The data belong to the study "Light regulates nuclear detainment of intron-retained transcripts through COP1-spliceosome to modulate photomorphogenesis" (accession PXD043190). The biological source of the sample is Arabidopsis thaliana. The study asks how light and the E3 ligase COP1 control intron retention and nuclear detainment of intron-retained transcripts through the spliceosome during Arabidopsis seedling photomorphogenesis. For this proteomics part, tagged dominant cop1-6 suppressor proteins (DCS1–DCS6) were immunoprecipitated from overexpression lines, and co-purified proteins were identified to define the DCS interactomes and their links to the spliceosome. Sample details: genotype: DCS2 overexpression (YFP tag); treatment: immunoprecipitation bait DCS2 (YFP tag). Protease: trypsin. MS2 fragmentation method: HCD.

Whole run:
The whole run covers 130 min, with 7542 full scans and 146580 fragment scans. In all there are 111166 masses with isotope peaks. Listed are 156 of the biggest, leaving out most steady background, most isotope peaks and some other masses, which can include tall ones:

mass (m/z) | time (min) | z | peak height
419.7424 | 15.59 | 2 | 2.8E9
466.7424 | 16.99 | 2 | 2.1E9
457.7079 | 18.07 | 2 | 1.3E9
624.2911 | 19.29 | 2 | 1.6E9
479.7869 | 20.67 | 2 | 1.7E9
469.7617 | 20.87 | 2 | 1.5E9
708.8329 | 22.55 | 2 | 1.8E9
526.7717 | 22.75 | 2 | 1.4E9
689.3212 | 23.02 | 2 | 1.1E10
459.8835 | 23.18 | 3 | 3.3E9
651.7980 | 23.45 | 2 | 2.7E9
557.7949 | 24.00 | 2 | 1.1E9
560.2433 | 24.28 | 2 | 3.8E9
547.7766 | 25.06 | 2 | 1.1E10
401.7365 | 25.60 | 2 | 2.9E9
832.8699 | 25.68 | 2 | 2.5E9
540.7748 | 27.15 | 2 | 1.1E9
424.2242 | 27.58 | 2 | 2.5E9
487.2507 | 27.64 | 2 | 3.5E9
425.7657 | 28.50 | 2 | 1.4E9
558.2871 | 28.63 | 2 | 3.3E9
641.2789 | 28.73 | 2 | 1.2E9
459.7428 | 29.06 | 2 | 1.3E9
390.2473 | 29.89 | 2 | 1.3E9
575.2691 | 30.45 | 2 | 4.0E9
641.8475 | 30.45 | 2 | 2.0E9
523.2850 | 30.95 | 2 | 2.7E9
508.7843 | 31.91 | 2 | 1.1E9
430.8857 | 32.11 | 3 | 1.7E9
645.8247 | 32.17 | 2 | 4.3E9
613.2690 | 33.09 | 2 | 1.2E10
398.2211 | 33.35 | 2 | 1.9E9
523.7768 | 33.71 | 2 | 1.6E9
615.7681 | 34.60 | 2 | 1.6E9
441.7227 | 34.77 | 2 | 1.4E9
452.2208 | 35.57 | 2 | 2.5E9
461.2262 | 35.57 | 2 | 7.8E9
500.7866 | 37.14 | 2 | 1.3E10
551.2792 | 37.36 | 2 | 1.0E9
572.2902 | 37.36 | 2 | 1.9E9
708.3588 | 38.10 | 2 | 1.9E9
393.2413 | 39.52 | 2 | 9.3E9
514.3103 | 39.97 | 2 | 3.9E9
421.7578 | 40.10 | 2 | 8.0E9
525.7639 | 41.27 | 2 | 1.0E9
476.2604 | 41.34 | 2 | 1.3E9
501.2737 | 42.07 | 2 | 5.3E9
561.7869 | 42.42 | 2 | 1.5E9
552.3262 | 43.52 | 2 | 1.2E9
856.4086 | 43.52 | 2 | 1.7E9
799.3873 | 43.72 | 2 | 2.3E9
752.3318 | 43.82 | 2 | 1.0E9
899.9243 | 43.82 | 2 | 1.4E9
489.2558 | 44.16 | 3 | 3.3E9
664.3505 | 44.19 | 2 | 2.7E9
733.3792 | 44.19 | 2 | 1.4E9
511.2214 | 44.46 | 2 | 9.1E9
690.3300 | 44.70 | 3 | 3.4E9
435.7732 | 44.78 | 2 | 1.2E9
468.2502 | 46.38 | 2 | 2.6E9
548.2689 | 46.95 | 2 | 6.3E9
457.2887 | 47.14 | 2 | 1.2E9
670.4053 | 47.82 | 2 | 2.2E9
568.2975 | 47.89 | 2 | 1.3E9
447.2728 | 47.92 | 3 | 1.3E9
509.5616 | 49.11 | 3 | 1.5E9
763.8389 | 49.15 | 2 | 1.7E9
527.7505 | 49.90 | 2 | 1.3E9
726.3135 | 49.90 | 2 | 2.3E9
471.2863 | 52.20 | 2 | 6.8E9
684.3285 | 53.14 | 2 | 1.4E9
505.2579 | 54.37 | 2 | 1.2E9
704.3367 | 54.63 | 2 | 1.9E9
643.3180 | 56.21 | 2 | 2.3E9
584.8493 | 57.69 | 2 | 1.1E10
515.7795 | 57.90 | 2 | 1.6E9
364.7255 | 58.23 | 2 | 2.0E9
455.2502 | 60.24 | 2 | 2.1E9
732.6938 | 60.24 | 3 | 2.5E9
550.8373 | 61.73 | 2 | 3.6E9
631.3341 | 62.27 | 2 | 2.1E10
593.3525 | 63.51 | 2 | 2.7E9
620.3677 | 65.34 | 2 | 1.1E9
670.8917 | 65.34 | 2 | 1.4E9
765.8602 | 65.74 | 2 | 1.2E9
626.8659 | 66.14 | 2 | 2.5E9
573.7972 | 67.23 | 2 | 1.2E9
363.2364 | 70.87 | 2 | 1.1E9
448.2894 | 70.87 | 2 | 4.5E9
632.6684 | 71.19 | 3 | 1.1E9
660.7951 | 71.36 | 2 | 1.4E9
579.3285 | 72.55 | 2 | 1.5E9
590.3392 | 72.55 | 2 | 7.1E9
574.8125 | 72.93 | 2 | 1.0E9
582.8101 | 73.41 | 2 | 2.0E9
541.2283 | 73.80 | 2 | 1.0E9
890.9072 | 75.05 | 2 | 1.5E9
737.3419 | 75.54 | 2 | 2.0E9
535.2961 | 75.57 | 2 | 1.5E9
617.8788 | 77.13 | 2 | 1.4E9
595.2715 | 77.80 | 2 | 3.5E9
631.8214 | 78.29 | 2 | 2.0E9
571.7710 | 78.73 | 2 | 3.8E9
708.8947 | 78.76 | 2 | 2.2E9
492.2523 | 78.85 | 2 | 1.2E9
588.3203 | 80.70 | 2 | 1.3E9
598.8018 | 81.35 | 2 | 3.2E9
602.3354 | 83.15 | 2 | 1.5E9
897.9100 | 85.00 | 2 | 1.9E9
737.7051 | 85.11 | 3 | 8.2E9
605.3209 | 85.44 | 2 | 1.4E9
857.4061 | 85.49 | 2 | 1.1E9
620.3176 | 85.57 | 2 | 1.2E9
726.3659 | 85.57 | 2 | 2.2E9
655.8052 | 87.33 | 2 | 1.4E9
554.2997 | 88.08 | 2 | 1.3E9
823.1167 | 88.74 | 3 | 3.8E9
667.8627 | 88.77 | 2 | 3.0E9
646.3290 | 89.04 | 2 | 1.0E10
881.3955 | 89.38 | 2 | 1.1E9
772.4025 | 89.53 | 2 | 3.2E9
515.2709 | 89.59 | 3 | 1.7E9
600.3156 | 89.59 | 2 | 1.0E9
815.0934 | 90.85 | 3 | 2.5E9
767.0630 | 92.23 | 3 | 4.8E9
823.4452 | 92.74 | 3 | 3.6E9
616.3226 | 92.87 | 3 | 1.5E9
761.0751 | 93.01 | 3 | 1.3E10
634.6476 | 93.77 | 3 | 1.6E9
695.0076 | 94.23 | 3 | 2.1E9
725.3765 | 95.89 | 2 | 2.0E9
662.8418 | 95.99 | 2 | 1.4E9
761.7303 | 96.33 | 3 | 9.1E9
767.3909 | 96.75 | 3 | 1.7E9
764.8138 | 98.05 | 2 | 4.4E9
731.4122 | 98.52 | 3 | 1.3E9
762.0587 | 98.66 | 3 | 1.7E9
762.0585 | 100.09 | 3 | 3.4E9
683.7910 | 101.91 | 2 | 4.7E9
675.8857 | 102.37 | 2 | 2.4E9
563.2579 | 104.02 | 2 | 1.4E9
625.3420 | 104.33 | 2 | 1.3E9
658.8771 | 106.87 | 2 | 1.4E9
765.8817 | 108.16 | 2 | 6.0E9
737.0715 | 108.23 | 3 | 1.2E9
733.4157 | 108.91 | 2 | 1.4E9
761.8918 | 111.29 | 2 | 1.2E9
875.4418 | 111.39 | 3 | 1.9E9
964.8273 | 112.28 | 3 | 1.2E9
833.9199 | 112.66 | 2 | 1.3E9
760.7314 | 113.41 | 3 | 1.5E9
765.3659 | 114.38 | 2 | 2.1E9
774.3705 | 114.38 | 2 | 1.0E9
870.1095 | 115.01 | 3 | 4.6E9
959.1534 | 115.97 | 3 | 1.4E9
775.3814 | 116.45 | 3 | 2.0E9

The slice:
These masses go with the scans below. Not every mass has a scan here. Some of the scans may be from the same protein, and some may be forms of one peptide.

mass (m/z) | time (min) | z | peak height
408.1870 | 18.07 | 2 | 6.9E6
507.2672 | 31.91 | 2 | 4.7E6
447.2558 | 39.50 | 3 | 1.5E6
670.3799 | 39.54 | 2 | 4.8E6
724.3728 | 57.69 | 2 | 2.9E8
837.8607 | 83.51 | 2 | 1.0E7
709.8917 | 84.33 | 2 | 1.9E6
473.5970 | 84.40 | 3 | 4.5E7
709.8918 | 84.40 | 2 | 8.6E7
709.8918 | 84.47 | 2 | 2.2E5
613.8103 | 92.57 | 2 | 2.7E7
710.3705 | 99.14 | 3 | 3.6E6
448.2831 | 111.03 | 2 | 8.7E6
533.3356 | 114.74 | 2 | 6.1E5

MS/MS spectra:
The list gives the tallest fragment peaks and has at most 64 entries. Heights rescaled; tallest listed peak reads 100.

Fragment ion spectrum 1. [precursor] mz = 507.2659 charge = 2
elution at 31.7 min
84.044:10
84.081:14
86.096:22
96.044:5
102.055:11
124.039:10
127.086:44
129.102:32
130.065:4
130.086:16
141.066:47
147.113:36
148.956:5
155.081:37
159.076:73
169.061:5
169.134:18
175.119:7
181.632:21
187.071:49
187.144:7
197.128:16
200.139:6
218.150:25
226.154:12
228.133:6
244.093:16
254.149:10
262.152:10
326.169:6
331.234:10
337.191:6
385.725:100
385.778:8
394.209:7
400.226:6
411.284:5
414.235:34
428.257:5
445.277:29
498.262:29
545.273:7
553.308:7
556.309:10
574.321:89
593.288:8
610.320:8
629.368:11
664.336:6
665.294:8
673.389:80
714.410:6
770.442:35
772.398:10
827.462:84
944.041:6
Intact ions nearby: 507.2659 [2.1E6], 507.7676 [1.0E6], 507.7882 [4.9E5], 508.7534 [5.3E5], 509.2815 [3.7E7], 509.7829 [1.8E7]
Fragment annotation: y(1)+ +K 147.113, y(2)+ +A 218.150, y(3)+ +L 331.234, y(4)+ +N 445.277, y(5)+ +E 574.321, y(6)+ +V 673.389, y(7)+ +P 770.442, y(7)++ 385.725, y(8)+ +G 827.462, y(8)++ 414.235, b(2)+ +GE 187.071, b(3)+ +G 244.093, y(1)-H2O+ 129.102, y(1)-NH3+ 130.086, y(2)-H2O+ 200.139, y(5)-H2O+ 556.309, b(2)-H2O+ 169.061, b(7)-H2O+ 665.294, a(2)+ 159.076, prec-H2O++ 498.262, internal GP-CO 127.086, internal GP 155.081, internal PV-CO 169.134, internal PV 197.128, internal NL 228.133, internal GPV 254.149, internal PVE 326.169, immonium E-H2O 84.044, immonium K-NH3 84.081, immonium L/I 86.096, immonium E 102.055
Call: GEGPVENLAK
Probability correct: 99%
Close rivals: nothing close
Source protein: Chlorophyll a-b binding protein CP26, chloroplastic (LHCB5, Q9XF89)

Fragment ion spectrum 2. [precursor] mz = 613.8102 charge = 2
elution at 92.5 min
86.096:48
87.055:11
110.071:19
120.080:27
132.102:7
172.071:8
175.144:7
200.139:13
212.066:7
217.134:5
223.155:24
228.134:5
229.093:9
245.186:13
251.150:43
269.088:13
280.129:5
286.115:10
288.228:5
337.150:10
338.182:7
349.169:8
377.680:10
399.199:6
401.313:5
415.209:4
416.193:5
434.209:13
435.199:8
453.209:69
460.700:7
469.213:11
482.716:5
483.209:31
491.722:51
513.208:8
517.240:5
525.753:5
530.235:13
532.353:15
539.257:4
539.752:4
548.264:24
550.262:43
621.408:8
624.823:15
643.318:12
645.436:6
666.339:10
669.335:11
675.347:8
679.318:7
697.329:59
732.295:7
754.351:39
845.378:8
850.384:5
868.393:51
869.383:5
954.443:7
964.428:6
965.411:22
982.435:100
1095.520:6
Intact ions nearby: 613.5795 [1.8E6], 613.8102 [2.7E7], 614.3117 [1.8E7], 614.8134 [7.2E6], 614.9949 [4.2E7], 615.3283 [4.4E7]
Fragment annotation: y(1)+ +L 132.102, y(2)+ +L 245.186, b(2)+ +HL 251.150, b(3)+ +S 338.182, b(4)+ +D 453.209, b(5)+ +P 550.262, b(6)+ +F 697.329, b(6)++ 349.169, b(7)+ +G 754.351, b(7)++ 377.680, b(8)+ +N 868.393, b(9)+ +N 982.435, b(9)++ 491.722, b(10)+ +L 1095.520, b(10)++ 548.264, b(4)-H2O+ 435.199, b(6)-H2O+ 679.318, b(8)-H2O+ 850.384, b(9)-H2O+ 964.428, b(9)-NH3+ 965.411, b(9)-H2O++ 482.716, b(9)-NH3++ 483.209, b(10)-H2O++ 539.257, b(10)-NH3++ 539.752, a(2)+ 223.155, a(6)+ 669.335, a(9)+ 954.443, internal GN 172.071, internal NL-CO 200.139, internal NL 228.134, internal NN 229.093, internal GNN 286.115, internal GNNL 399.199, internal PFGN 416.193, internal PFGNN 530.235, internal PFGNNL 643.318, immonium L/I 86.096, immonium N 87.055, immonium H 110.071, immonium F 120.080
Call: HLSDPFGNNLL
Probability correct: 99%
Close rivals: nothing close
Source protein: Chlorophyll a-b binding protein CP26, chloroplastic (LHCB5, Q9XF89)

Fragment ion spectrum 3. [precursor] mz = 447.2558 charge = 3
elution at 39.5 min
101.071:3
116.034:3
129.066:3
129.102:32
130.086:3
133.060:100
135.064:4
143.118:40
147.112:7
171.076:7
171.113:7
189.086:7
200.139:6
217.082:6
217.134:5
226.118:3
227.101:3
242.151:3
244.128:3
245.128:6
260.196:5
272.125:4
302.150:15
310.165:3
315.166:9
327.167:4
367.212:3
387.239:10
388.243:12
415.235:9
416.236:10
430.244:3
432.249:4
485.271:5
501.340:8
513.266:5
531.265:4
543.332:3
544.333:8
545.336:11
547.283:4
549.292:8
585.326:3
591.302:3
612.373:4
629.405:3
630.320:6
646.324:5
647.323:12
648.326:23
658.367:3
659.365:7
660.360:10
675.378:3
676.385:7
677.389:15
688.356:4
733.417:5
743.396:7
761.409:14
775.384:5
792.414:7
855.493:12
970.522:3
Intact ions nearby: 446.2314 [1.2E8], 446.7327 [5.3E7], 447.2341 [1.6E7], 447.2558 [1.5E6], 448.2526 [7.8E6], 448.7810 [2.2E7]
Fragment annotation: y(1)+ +K 147.112, y(2)+ +L 260.196, y(5)+ +GAL 501.340, y(6)+ +Q 629.405, y(8)+ +PE 855.493, y(9)+ +D 970.522, y(11)++ +AK 585.326, b(2)+ +GL 171.113, b(3)+ +A 242.151, b(5)+ +KD 485.271, y(1)-H2O+ 129.102, y(1)-NH3+ 130.086, y(6)-NH3+ 612.373, a(2)+ 143.118, immonium Q 101.071
Call: GLAKDPEQGALLK
Probability correct: 95%
Close rivals: nothing close
Source protein: Chlorophyll a-b binding protein CP26, chloroplastic (LHCB5, Q9XF89)

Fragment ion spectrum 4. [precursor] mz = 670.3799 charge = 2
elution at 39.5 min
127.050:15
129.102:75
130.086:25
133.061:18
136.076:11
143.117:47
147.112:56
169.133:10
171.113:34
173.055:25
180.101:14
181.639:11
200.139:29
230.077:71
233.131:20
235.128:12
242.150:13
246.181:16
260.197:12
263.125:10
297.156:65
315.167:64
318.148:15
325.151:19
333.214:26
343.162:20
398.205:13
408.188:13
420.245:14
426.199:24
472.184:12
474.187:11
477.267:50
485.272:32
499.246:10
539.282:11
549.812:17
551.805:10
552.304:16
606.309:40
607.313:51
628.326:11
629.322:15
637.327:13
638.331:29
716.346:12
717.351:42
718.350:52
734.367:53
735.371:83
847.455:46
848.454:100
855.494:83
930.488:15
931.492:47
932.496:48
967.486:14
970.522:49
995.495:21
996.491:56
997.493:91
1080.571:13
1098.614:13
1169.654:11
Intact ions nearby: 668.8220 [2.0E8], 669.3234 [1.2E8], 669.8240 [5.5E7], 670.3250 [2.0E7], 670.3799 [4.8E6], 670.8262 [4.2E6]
The same neutral mass as scan 3, in a different charge state and at about the same time. The peaks in common include scan 3's b(2)+, b(3)+, b(5)+, y(1)+, y(2)+, y(8)+ and y(9)+.
Fragment annotation: y(1)+ +K 147.112, y(2)+ +L 260.197, y(8)+ 855.494, y(9)+ +D 970.522, y(10)+ +K 1098.614, y(10)++ 549.812, y(11)+ +A 1169.654, b(2)+ +GL 171.113, b(3)+ +A 242.150, b(5)+ +KD 485.272, b(10)+ 967.486, b(11)+ +L 1080.571, y(1)-H2O+ 129.102, y(1)-NH3+ 130.086, a(2)+ 143.117, internal AKD 315.167
Call: GLAKDPEQGALLK
Probability correct: 99%
Close rivals: nothing close
Source protein: Chlorophyll a-b binding protein CP26, chloroplastic (LHCB5, Q9XF89)

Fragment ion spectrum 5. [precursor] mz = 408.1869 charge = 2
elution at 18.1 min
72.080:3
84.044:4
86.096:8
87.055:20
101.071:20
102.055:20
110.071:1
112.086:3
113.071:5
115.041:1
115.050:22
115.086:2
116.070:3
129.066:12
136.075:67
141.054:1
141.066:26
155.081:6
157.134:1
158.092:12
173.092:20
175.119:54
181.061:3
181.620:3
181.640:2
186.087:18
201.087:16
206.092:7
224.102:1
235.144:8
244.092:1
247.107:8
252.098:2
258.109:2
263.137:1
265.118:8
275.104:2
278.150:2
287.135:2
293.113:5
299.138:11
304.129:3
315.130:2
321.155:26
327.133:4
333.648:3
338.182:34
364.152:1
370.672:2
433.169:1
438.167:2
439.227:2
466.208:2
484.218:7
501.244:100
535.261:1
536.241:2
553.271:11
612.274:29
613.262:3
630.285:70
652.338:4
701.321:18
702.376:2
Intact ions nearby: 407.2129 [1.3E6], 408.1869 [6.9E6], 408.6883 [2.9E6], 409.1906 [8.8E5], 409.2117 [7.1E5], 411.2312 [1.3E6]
Fragment annotation: y(1)+ +R 175.119, y(2)+ +Y 338.182, y(3)+ +Y 501.244, y(4)+ +E 630.285, y(5)+ +A 701.321, b(2)+ +GG 115.050, b(3)+ +A 186.087, b(4)+ +E 315.130, y(2)-NH3+ 321.155, y(3)-NH3+ 484.218, y(4)-H2O+ 612.274, y(4)-NH3+ 613.262, y(6)-H2O++ 370.672, a(2)+ 87.055, a(3)+ 158.092, a(4)+ 287.135, internal GA-CO 101.071, internal GA 129.066, internal AE-CO 173.092, internal AE 201.087, internal GAE 258.109, internal EY-CO 265.118, internal EY-H2O 275.104, internal EY 293.113, internal YY-CO 299.138, internal YY 327.133, internal AEY 364.152, immonium E-H2O 84.044, immonium E 102.055, immonium R-NH3 112.086, immonium Y 136.075
Call: GGAEYYR
Probability correct: 98%
Close rivals: nothing close
Source protein: Chlorophyll a-b binding protein CP26, chloroplastic (LHCB5, Q9XF89)

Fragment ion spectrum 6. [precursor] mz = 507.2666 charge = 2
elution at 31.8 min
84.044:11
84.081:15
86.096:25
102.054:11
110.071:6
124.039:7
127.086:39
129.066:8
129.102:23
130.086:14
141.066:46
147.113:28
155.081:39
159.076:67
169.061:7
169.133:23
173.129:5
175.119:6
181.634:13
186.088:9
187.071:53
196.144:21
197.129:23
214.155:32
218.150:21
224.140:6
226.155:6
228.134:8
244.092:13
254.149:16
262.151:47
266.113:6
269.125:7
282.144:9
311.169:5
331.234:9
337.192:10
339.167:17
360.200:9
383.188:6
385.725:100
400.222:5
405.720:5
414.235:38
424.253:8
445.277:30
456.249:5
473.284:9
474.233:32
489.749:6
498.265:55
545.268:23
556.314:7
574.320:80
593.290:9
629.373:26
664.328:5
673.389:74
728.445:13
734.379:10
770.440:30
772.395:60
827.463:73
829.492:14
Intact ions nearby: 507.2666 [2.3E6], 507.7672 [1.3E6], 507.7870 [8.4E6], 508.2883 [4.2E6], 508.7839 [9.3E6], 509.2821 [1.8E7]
Same precursor as scan 1 and at about the same time. Recurring here: scan 1's y(3)+, y(4)+, y(5)+, y(6)+, y(7)+, y(7)++, y(8)+ and y(8)++.
Fragment annotation: y(1)+ +K 147.113, y(2)+ +A 218.150, y(3)+ +L 331.234, y(4)+ +N 445.277, y(5)+ +E 574.320, y(6)+ +V 673.389, y(7)+ +P 770.440, y(7)++ 385.725, y(8)+ +G 827.463, y(8)++ 414.235, b(2)+ +GE 187.071, b(3)+ +G 244.092, y(1)-H2O+ 129.102, y(1)-NH3+ 130.086, y(5)-H2O+ 556.314, y(8)-NH3++ 405.720, b(2)-H2O+ 169.061, a(2)+ 159.076, prec-H2O++ 498.265, internal GP-CO 127.086, internal GP 155.081, internal PV-CO 169.133, internal PV 197.129, internal NL 228.134, internal GPV 254.149, internal VENL 456.249, immonium E-H2O 84.044, immonium K-NH3 84.081, immonium L/I 86.096, immonium E 102.054
Call: GEGPVENLAK
Probability correct: 99%
Close rivals: nothing close
Source protein: Chlorophyll a-b binding protein CP26, chloroplastic (LHCB5, Q9XF89)

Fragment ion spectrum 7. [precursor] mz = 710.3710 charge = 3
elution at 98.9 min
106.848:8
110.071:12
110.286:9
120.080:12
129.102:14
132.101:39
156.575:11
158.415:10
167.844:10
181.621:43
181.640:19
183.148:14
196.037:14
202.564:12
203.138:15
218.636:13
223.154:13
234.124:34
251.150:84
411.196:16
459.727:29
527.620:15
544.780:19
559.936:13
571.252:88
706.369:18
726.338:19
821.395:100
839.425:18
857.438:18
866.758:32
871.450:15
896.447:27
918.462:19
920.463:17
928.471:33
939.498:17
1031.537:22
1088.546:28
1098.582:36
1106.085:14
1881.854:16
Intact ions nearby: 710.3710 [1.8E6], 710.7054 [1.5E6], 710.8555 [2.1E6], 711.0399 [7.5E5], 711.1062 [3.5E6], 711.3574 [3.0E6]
Fragment annotation: y(1)+ +L 132.101, y(2)+ +A 203.138, y(8)+ 857.438, y(9)+ +A 928.471, y(11)+ +GL 1098.582, b(2)+ +LH 251.150, b(7)+ 706.369, b(8)+ +D 821.395, b(8)++ 411.196, b(9)+ +P 918.462, b(9)++ 459.727, b(10)+ +L 1031.537, b(11)+ +G 1088.546, b(11)++ 544.780, b(17)++ 871.450, y(8)-H2O+ 839.425, a(2)+ 223.154, internal PGGPFD 571.252, immonium H 110.071, immonium F 120.080
Call: LHPGGPFDPLGLAKDPEQGAL
Probability correct: 99%
Close rivals: nothing close
Source protein: Chlorophyll a-b binding protein CP26, chloroplastic (LHCB5, Q9XF89)

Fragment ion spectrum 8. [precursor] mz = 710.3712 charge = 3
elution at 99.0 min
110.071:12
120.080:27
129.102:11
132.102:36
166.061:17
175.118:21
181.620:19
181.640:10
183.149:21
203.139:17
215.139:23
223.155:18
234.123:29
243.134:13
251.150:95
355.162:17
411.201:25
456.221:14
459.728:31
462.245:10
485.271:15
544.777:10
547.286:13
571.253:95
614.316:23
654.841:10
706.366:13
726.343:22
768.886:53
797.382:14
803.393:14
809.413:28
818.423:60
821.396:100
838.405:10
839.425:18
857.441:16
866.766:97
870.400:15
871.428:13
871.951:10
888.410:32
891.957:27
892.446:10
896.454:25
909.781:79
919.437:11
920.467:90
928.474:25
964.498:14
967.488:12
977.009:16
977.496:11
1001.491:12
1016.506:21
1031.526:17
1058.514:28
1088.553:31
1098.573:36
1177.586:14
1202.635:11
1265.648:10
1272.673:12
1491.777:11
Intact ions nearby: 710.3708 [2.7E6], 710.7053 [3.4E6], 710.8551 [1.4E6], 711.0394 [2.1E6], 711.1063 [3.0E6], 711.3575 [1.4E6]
The same precursor as scan 7 and at about the same time. The peaks in common include scan 7's b(10)+, b(11)+, b(11)++, y(1)+, y(2)+, y(8)+, y(9)+ and y(11)+.
Fragment annotation: y(1)+ +L 132.102, y(2)+ +A 203.139, y(6)+ 614.316, y(8)+ +KD 857.441, y(9)+ +A 928.474, y(11)+ +GL 1098.573, b(2)+ +LH 251.150, b(5)+ +PGG 462.245, b(7)+ +PF 706.366, b(8)+ +D 821.396, b(8)++ 411.201, b(9)++ +P 459.728, b(10)+ +L 1031.526, b(11)+ +G 1088.553, b(11)++ 544.777, b(13)+ +LA 1272.673, y(8)-H2O+ 839.425, y(9)-NH3++ 456.221, b(8)-H2O+ 803.393, a(2)+ 223.155, internal PEQ 355.162, internal PGGPFD 571.253, immonium H 110.071, immonium F 120.080
Call: LHPGGPFDPLGLAKDPEQGAL
Probability correct: 99%
Close rivals: nothing close
Source protein: Chlorophyll a-b binding protein CP26, chloroplastic (LHCB5, Q9XF89)

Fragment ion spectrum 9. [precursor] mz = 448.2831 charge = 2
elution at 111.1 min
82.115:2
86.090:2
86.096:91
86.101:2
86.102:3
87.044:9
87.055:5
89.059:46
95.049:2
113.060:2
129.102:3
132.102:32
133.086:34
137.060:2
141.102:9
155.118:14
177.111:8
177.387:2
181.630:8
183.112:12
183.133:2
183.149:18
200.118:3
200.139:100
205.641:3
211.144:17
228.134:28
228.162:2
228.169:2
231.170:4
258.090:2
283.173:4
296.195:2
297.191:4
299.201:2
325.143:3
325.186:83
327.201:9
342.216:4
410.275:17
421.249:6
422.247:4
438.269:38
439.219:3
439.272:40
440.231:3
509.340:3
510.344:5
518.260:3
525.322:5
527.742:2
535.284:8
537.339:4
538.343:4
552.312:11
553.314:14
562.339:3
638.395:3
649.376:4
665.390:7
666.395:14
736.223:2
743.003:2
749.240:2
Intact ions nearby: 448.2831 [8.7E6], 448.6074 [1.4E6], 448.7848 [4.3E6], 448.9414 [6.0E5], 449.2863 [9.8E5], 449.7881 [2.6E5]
Fragment annotation: y(1)+ +L 132.102, y(2)+ +V 231.170, b(2)+ +NI 228.134, b(3)+ +P 325.186, b(4)+ +I 438.269, b(5)+ +N 552.312, b(6)+ +L 665.390, b(5)-NH3+ 535.284, a(1)+ 87.055, a(2)+ 200.139, a(3)+ 297.191, a(4)+ 410.275, internal IP-CO 183.149, internal IP 211.144, internal NLV 327.201, internal PINLV 537.339, immonium L/I 86.096
Call: NIPINLVL
Probability correct: 95%
Close rivals: nothing close
Source protein: Chlorophyll a-b binding protein CP26, chloroplastic (LHCB5, Q9XF89)

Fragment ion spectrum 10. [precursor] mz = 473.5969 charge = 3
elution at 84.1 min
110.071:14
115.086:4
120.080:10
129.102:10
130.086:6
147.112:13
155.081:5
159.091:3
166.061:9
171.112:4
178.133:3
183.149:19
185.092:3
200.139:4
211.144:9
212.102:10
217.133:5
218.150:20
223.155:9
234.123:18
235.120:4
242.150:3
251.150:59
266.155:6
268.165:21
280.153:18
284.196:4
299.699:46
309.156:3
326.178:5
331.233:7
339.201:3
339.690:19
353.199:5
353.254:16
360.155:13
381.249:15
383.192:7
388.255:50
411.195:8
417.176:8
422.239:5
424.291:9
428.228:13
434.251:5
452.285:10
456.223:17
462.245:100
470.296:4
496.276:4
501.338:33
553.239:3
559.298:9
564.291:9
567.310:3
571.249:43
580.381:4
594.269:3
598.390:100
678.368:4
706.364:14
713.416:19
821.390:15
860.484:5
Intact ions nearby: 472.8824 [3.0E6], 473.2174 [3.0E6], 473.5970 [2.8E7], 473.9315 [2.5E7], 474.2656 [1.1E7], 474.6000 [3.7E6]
Against scan 7, the neutral mass is about 710.32 Da lighter. Shared peaks include scan 7's b(2)+, b(7)+, b(8)+ and b(8)++. Moved by the same mass: scan 7's y(8)+ to 147.112 (y(1)+ here), y(9)+ to 218.150 (y(2)+ here), y(11)+ to 388.255 (y(4)+ here).
Fragment annotation: y(1)+ +K 147.112, y(2)+ +A 218.150, y(3)+ +L 331.233, y(4)+ +G 388.255, y(5)+ +L 501.338, y(6)+ +P 598.390, y(6)++ 299.699, y(7)+ +D 713.416, y(8)+ +F 860.484, b(2)+ +LH 251.150, b(5)+ +PGG 462.245, b(6)+ +P 559.298, b(6)++ 280.153, b(7)+ +F 706.364, b(8)+ +D 821.390, b(8)++ 411.195, y(1)-H2O+ 129.102, y(1)-NH3+ 130.086, y(2)-H2O+ 200.139, a(2)+ 223.155, a(5)+ 434.251, a(7)+ 678.368, internal PG 155.081, internal LG 171.112, internal PL-CO 183.149, internal PL 211.144, internal PGG 212.102, internal HP 235.120, internal GLA 242.150, internal PLG 268.165, internal LGL 284.196, internal PGGP 309.156, internal PFD 360.155, internal PLGL 381.249, internal DPLG 383.192, internal GPFD 417.176, internal PLGLA 452.285, internal PGGPF 456.223, internal PGGPFD 571.249, immonium H 110.071, immonium F 120.080
Call: LHPGGPFDPLGLAK
Probability correct: 99%
Close rivals: nothing close
Source protein: Chlorophyll a-b binding protein CP26, chloroplastic (LHCB5, Q9XF89)

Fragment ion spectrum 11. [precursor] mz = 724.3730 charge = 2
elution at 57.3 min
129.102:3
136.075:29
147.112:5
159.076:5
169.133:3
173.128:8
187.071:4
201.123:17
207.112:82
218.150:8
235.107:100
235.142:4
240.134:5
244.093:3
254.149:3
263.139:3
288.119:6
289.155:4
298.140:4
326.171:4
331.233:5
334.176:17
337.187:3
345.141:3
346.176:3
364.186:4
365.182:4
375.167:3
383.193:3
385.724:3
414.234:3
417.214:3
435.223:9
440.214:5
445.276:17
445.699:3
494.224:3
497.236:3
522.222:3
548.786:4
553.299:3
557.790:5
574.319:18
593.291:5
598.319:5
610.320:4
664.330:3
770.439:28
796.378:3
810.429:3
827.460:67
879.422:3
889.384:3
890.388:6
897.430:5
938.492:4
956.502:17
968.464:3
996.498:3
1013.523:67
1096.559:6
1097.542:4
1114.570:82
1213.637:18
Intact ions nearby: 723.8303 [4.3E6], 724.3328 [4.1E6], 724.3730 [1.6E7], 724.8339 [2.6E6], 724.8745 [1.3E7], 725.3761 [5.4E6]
Compared with scan 6, this peptide measures about 434.21 Da heavier. Shared peaks include that scan's y(2)+, y(3)+, y(4)+, y(5)+, y(7)+, y(7)++, y(8)+ and y(8)++.
Fragment annotation: y(1)+ +K 147.112, y(2)+ +A 218.150, y(3)+ +L 331.233, y(4)+ +N 445.276, y(5)+ +E 574.319, y(7)+ +PV 770.439, y(7)++ 385.724, y(8)+ +G 827.460, y(8)++ 414.234, y(9)+ +E 956.502, y(10)+ +G 1013.523, y(11)+ +T 1114.570, y(11)++ 557.790, y(12)+ +V 1213.637, b(2)+ +AY 235.107, b(3)+ +V 334.176, b(4)+ +T 435.223, y(1)-H2O+ 129.102, y(2)-NH3+ 201.123, y(8)-NH3+ 810.429, y(9)-H2O+ 938.492, y(10)-NH3+ 996.498, y(11)-H2O+ 1096.559, y(11)-NH3+ 1097.542, y(11)-H2O++ 548.786, y(12)-H2O++ 598.319, b(4)-H2O+ 417.214, a(2)+ 207.112, internal TG 159.076, internal GE 187.071, internal YV-CO 235.142, internal EN 244.093, internal GPV 254.149, internal YV 263.139, internal TGE 288.119, internal PVE 326.171, internal TGEG 345.141, internal YVT-H2O 346.176, internal YVT 364.186, internal EGPV 383.193, internal PVEN 440.214, internal PVENL 553.299, immonium Y 136.075
Call: AYVTGEGPVENLAK
Probability correct: 99%
Close rivals: nothing close
Source protein: Chlorophyll a-b binding protein CP26, chloroplastic (LHCB5, Q9XF89)

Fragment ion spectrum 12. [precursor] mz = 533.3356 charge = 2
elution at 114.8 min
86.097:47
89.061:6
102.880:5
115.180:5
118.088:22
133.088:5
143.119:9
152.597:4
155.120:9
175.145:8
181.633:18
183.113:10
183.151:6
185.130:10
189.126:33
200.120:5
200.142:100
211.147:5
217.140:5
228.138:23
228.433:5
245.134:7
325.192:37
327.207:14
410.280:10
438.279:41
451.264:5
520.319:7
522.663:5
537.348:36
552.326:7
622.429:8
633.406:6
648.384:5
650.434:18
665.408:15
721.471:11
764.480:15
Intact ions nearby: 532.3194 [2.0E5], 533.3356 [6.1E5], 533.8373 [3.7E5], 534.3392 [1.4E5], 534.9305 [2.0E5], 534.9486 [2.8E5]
Relative to scan 9, this peptide measures about 170.11 Da heavier. The peaks in common include scan 9's b(2)+, b(3)+ and b(4)+.
Fragment annotation: y(1)+ +V 118.088, y(2)+ +A 189.126, b(2)+ +NI 228.138, b(3)+ +P 325.192, b(4)+ +I 438.279, b(5)+ +N 552.326, b(6)+ +L 665.408, b(7)+ +V 764.480, b(6)-NH3+ 648.384, a(2)+ 200.142, a(4)+ 410.280, internal IP-CO 183.151, internal LA 185.130, internal IP 211.147, internal NLV 327.207, internal PINLV 537.348, internal PINLVL 650.434, immonium L/I 86.097
Call: NIPINLVLAV
Probability correct: 99%
Close rivals: nothing close
Source protein: Chlorophyll a-b binding protein CP26, chloroplastic (LHCB5, Q9XF89)

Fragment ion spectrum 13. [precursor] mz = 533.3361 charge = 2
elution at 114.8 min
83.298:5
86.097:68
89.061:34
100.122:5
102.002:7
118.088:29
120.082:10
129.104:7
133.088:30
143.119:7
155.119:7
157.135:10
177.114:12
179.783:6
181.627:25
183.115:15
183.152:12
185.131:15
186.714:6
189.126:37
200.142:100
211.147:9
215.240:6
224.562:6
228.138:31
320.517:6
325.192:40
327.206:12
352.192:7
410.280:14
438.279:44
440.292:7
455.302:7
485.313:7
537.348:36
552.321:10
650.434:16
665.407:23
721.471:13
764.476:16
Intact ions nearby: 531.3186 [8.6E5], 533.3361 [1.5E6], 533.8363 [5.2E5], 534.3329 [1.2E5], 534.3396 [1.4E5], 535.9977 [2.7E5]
The same precursor as scan 12 and at about the same time. The peaks in common include that scan's b(2)+, b(3)+, b(4)+, b(5)+, b(6)+, b(7)+, y(1)+ and y(2)+.
Fragment annotation: y(1)+ +V 118.088, y(2)+ +A 189.126, b(2)+ +NI 228.138, b(3)+ +P 325.192, b(4)+ +I 438.279, b(5)+ +N 552.321, b(6)+ +L 665.407, b(7)+ +V 764.476, a(2)+ 200.142, a(4)+ 410.280, internal LA-CO 157.135, internal IP-CO 183.152, internal LA 185.131, internal IP 211.147, internal NLV 327.206, internal INLV 440.292, internal PINLV 537.348, internal PINLVL 650.434, immonium L/I 86.097
Call: NIPINLVLAV
Probability correct: 99%
Close rivals: nothing close
Source protein: Chlorophyll a-b binding protein CP26, chloroplastic (LHCB5, Q9XF89)

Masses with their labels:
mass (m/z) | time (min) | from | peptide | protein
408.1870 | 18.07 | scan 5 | GGAEYYR | LHCB5
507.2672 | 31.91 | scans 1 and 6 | GEGPVENLAK | LHCB5
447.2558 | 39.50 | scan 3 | GLAKDPEQGALLK | LHCB5
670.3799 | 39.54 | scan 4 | GLAKDPEQGALLK | LHCB5
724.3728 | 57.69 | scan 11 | AYVTGEGPVENLAK | LHCB5
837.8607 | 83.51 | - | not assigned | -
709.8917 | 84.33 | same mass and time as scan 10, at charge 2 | LHPGGPFDPLGLAK | LHCB5
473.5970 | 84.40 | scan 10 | LHPGGPFDPLGLAK | LHCB5
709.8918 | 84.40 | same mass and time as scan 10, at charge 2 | LHPGGPFDPLGLAK | LHCB5
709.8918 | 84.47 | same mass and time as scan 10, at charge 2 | LHPGGPFDPLGLAK | LHCB5
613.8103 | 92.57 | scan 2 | HLSDPFGNNLL | LHCB5
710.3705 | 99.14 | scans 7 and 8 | LHPGGPFDPLGLAKDPEQGAL | LHCB5
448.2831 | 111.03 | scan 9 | NIPINLVL | LHCB5
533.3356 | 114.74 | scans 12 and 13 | NIPINLVLAV | LHCB5

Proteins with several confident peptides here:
- Scans 1, 2, 3, 4, 5, 6, 7, 8, 9, 10, 11, 12 and 13: 9 peptides of Chlorophyll a-b binding protein CP26, chloroplastic (LHCB5, Q9XF89). These scans cover residues 166-175, 183-189, 200-222 and 243-267 of its 280 residues.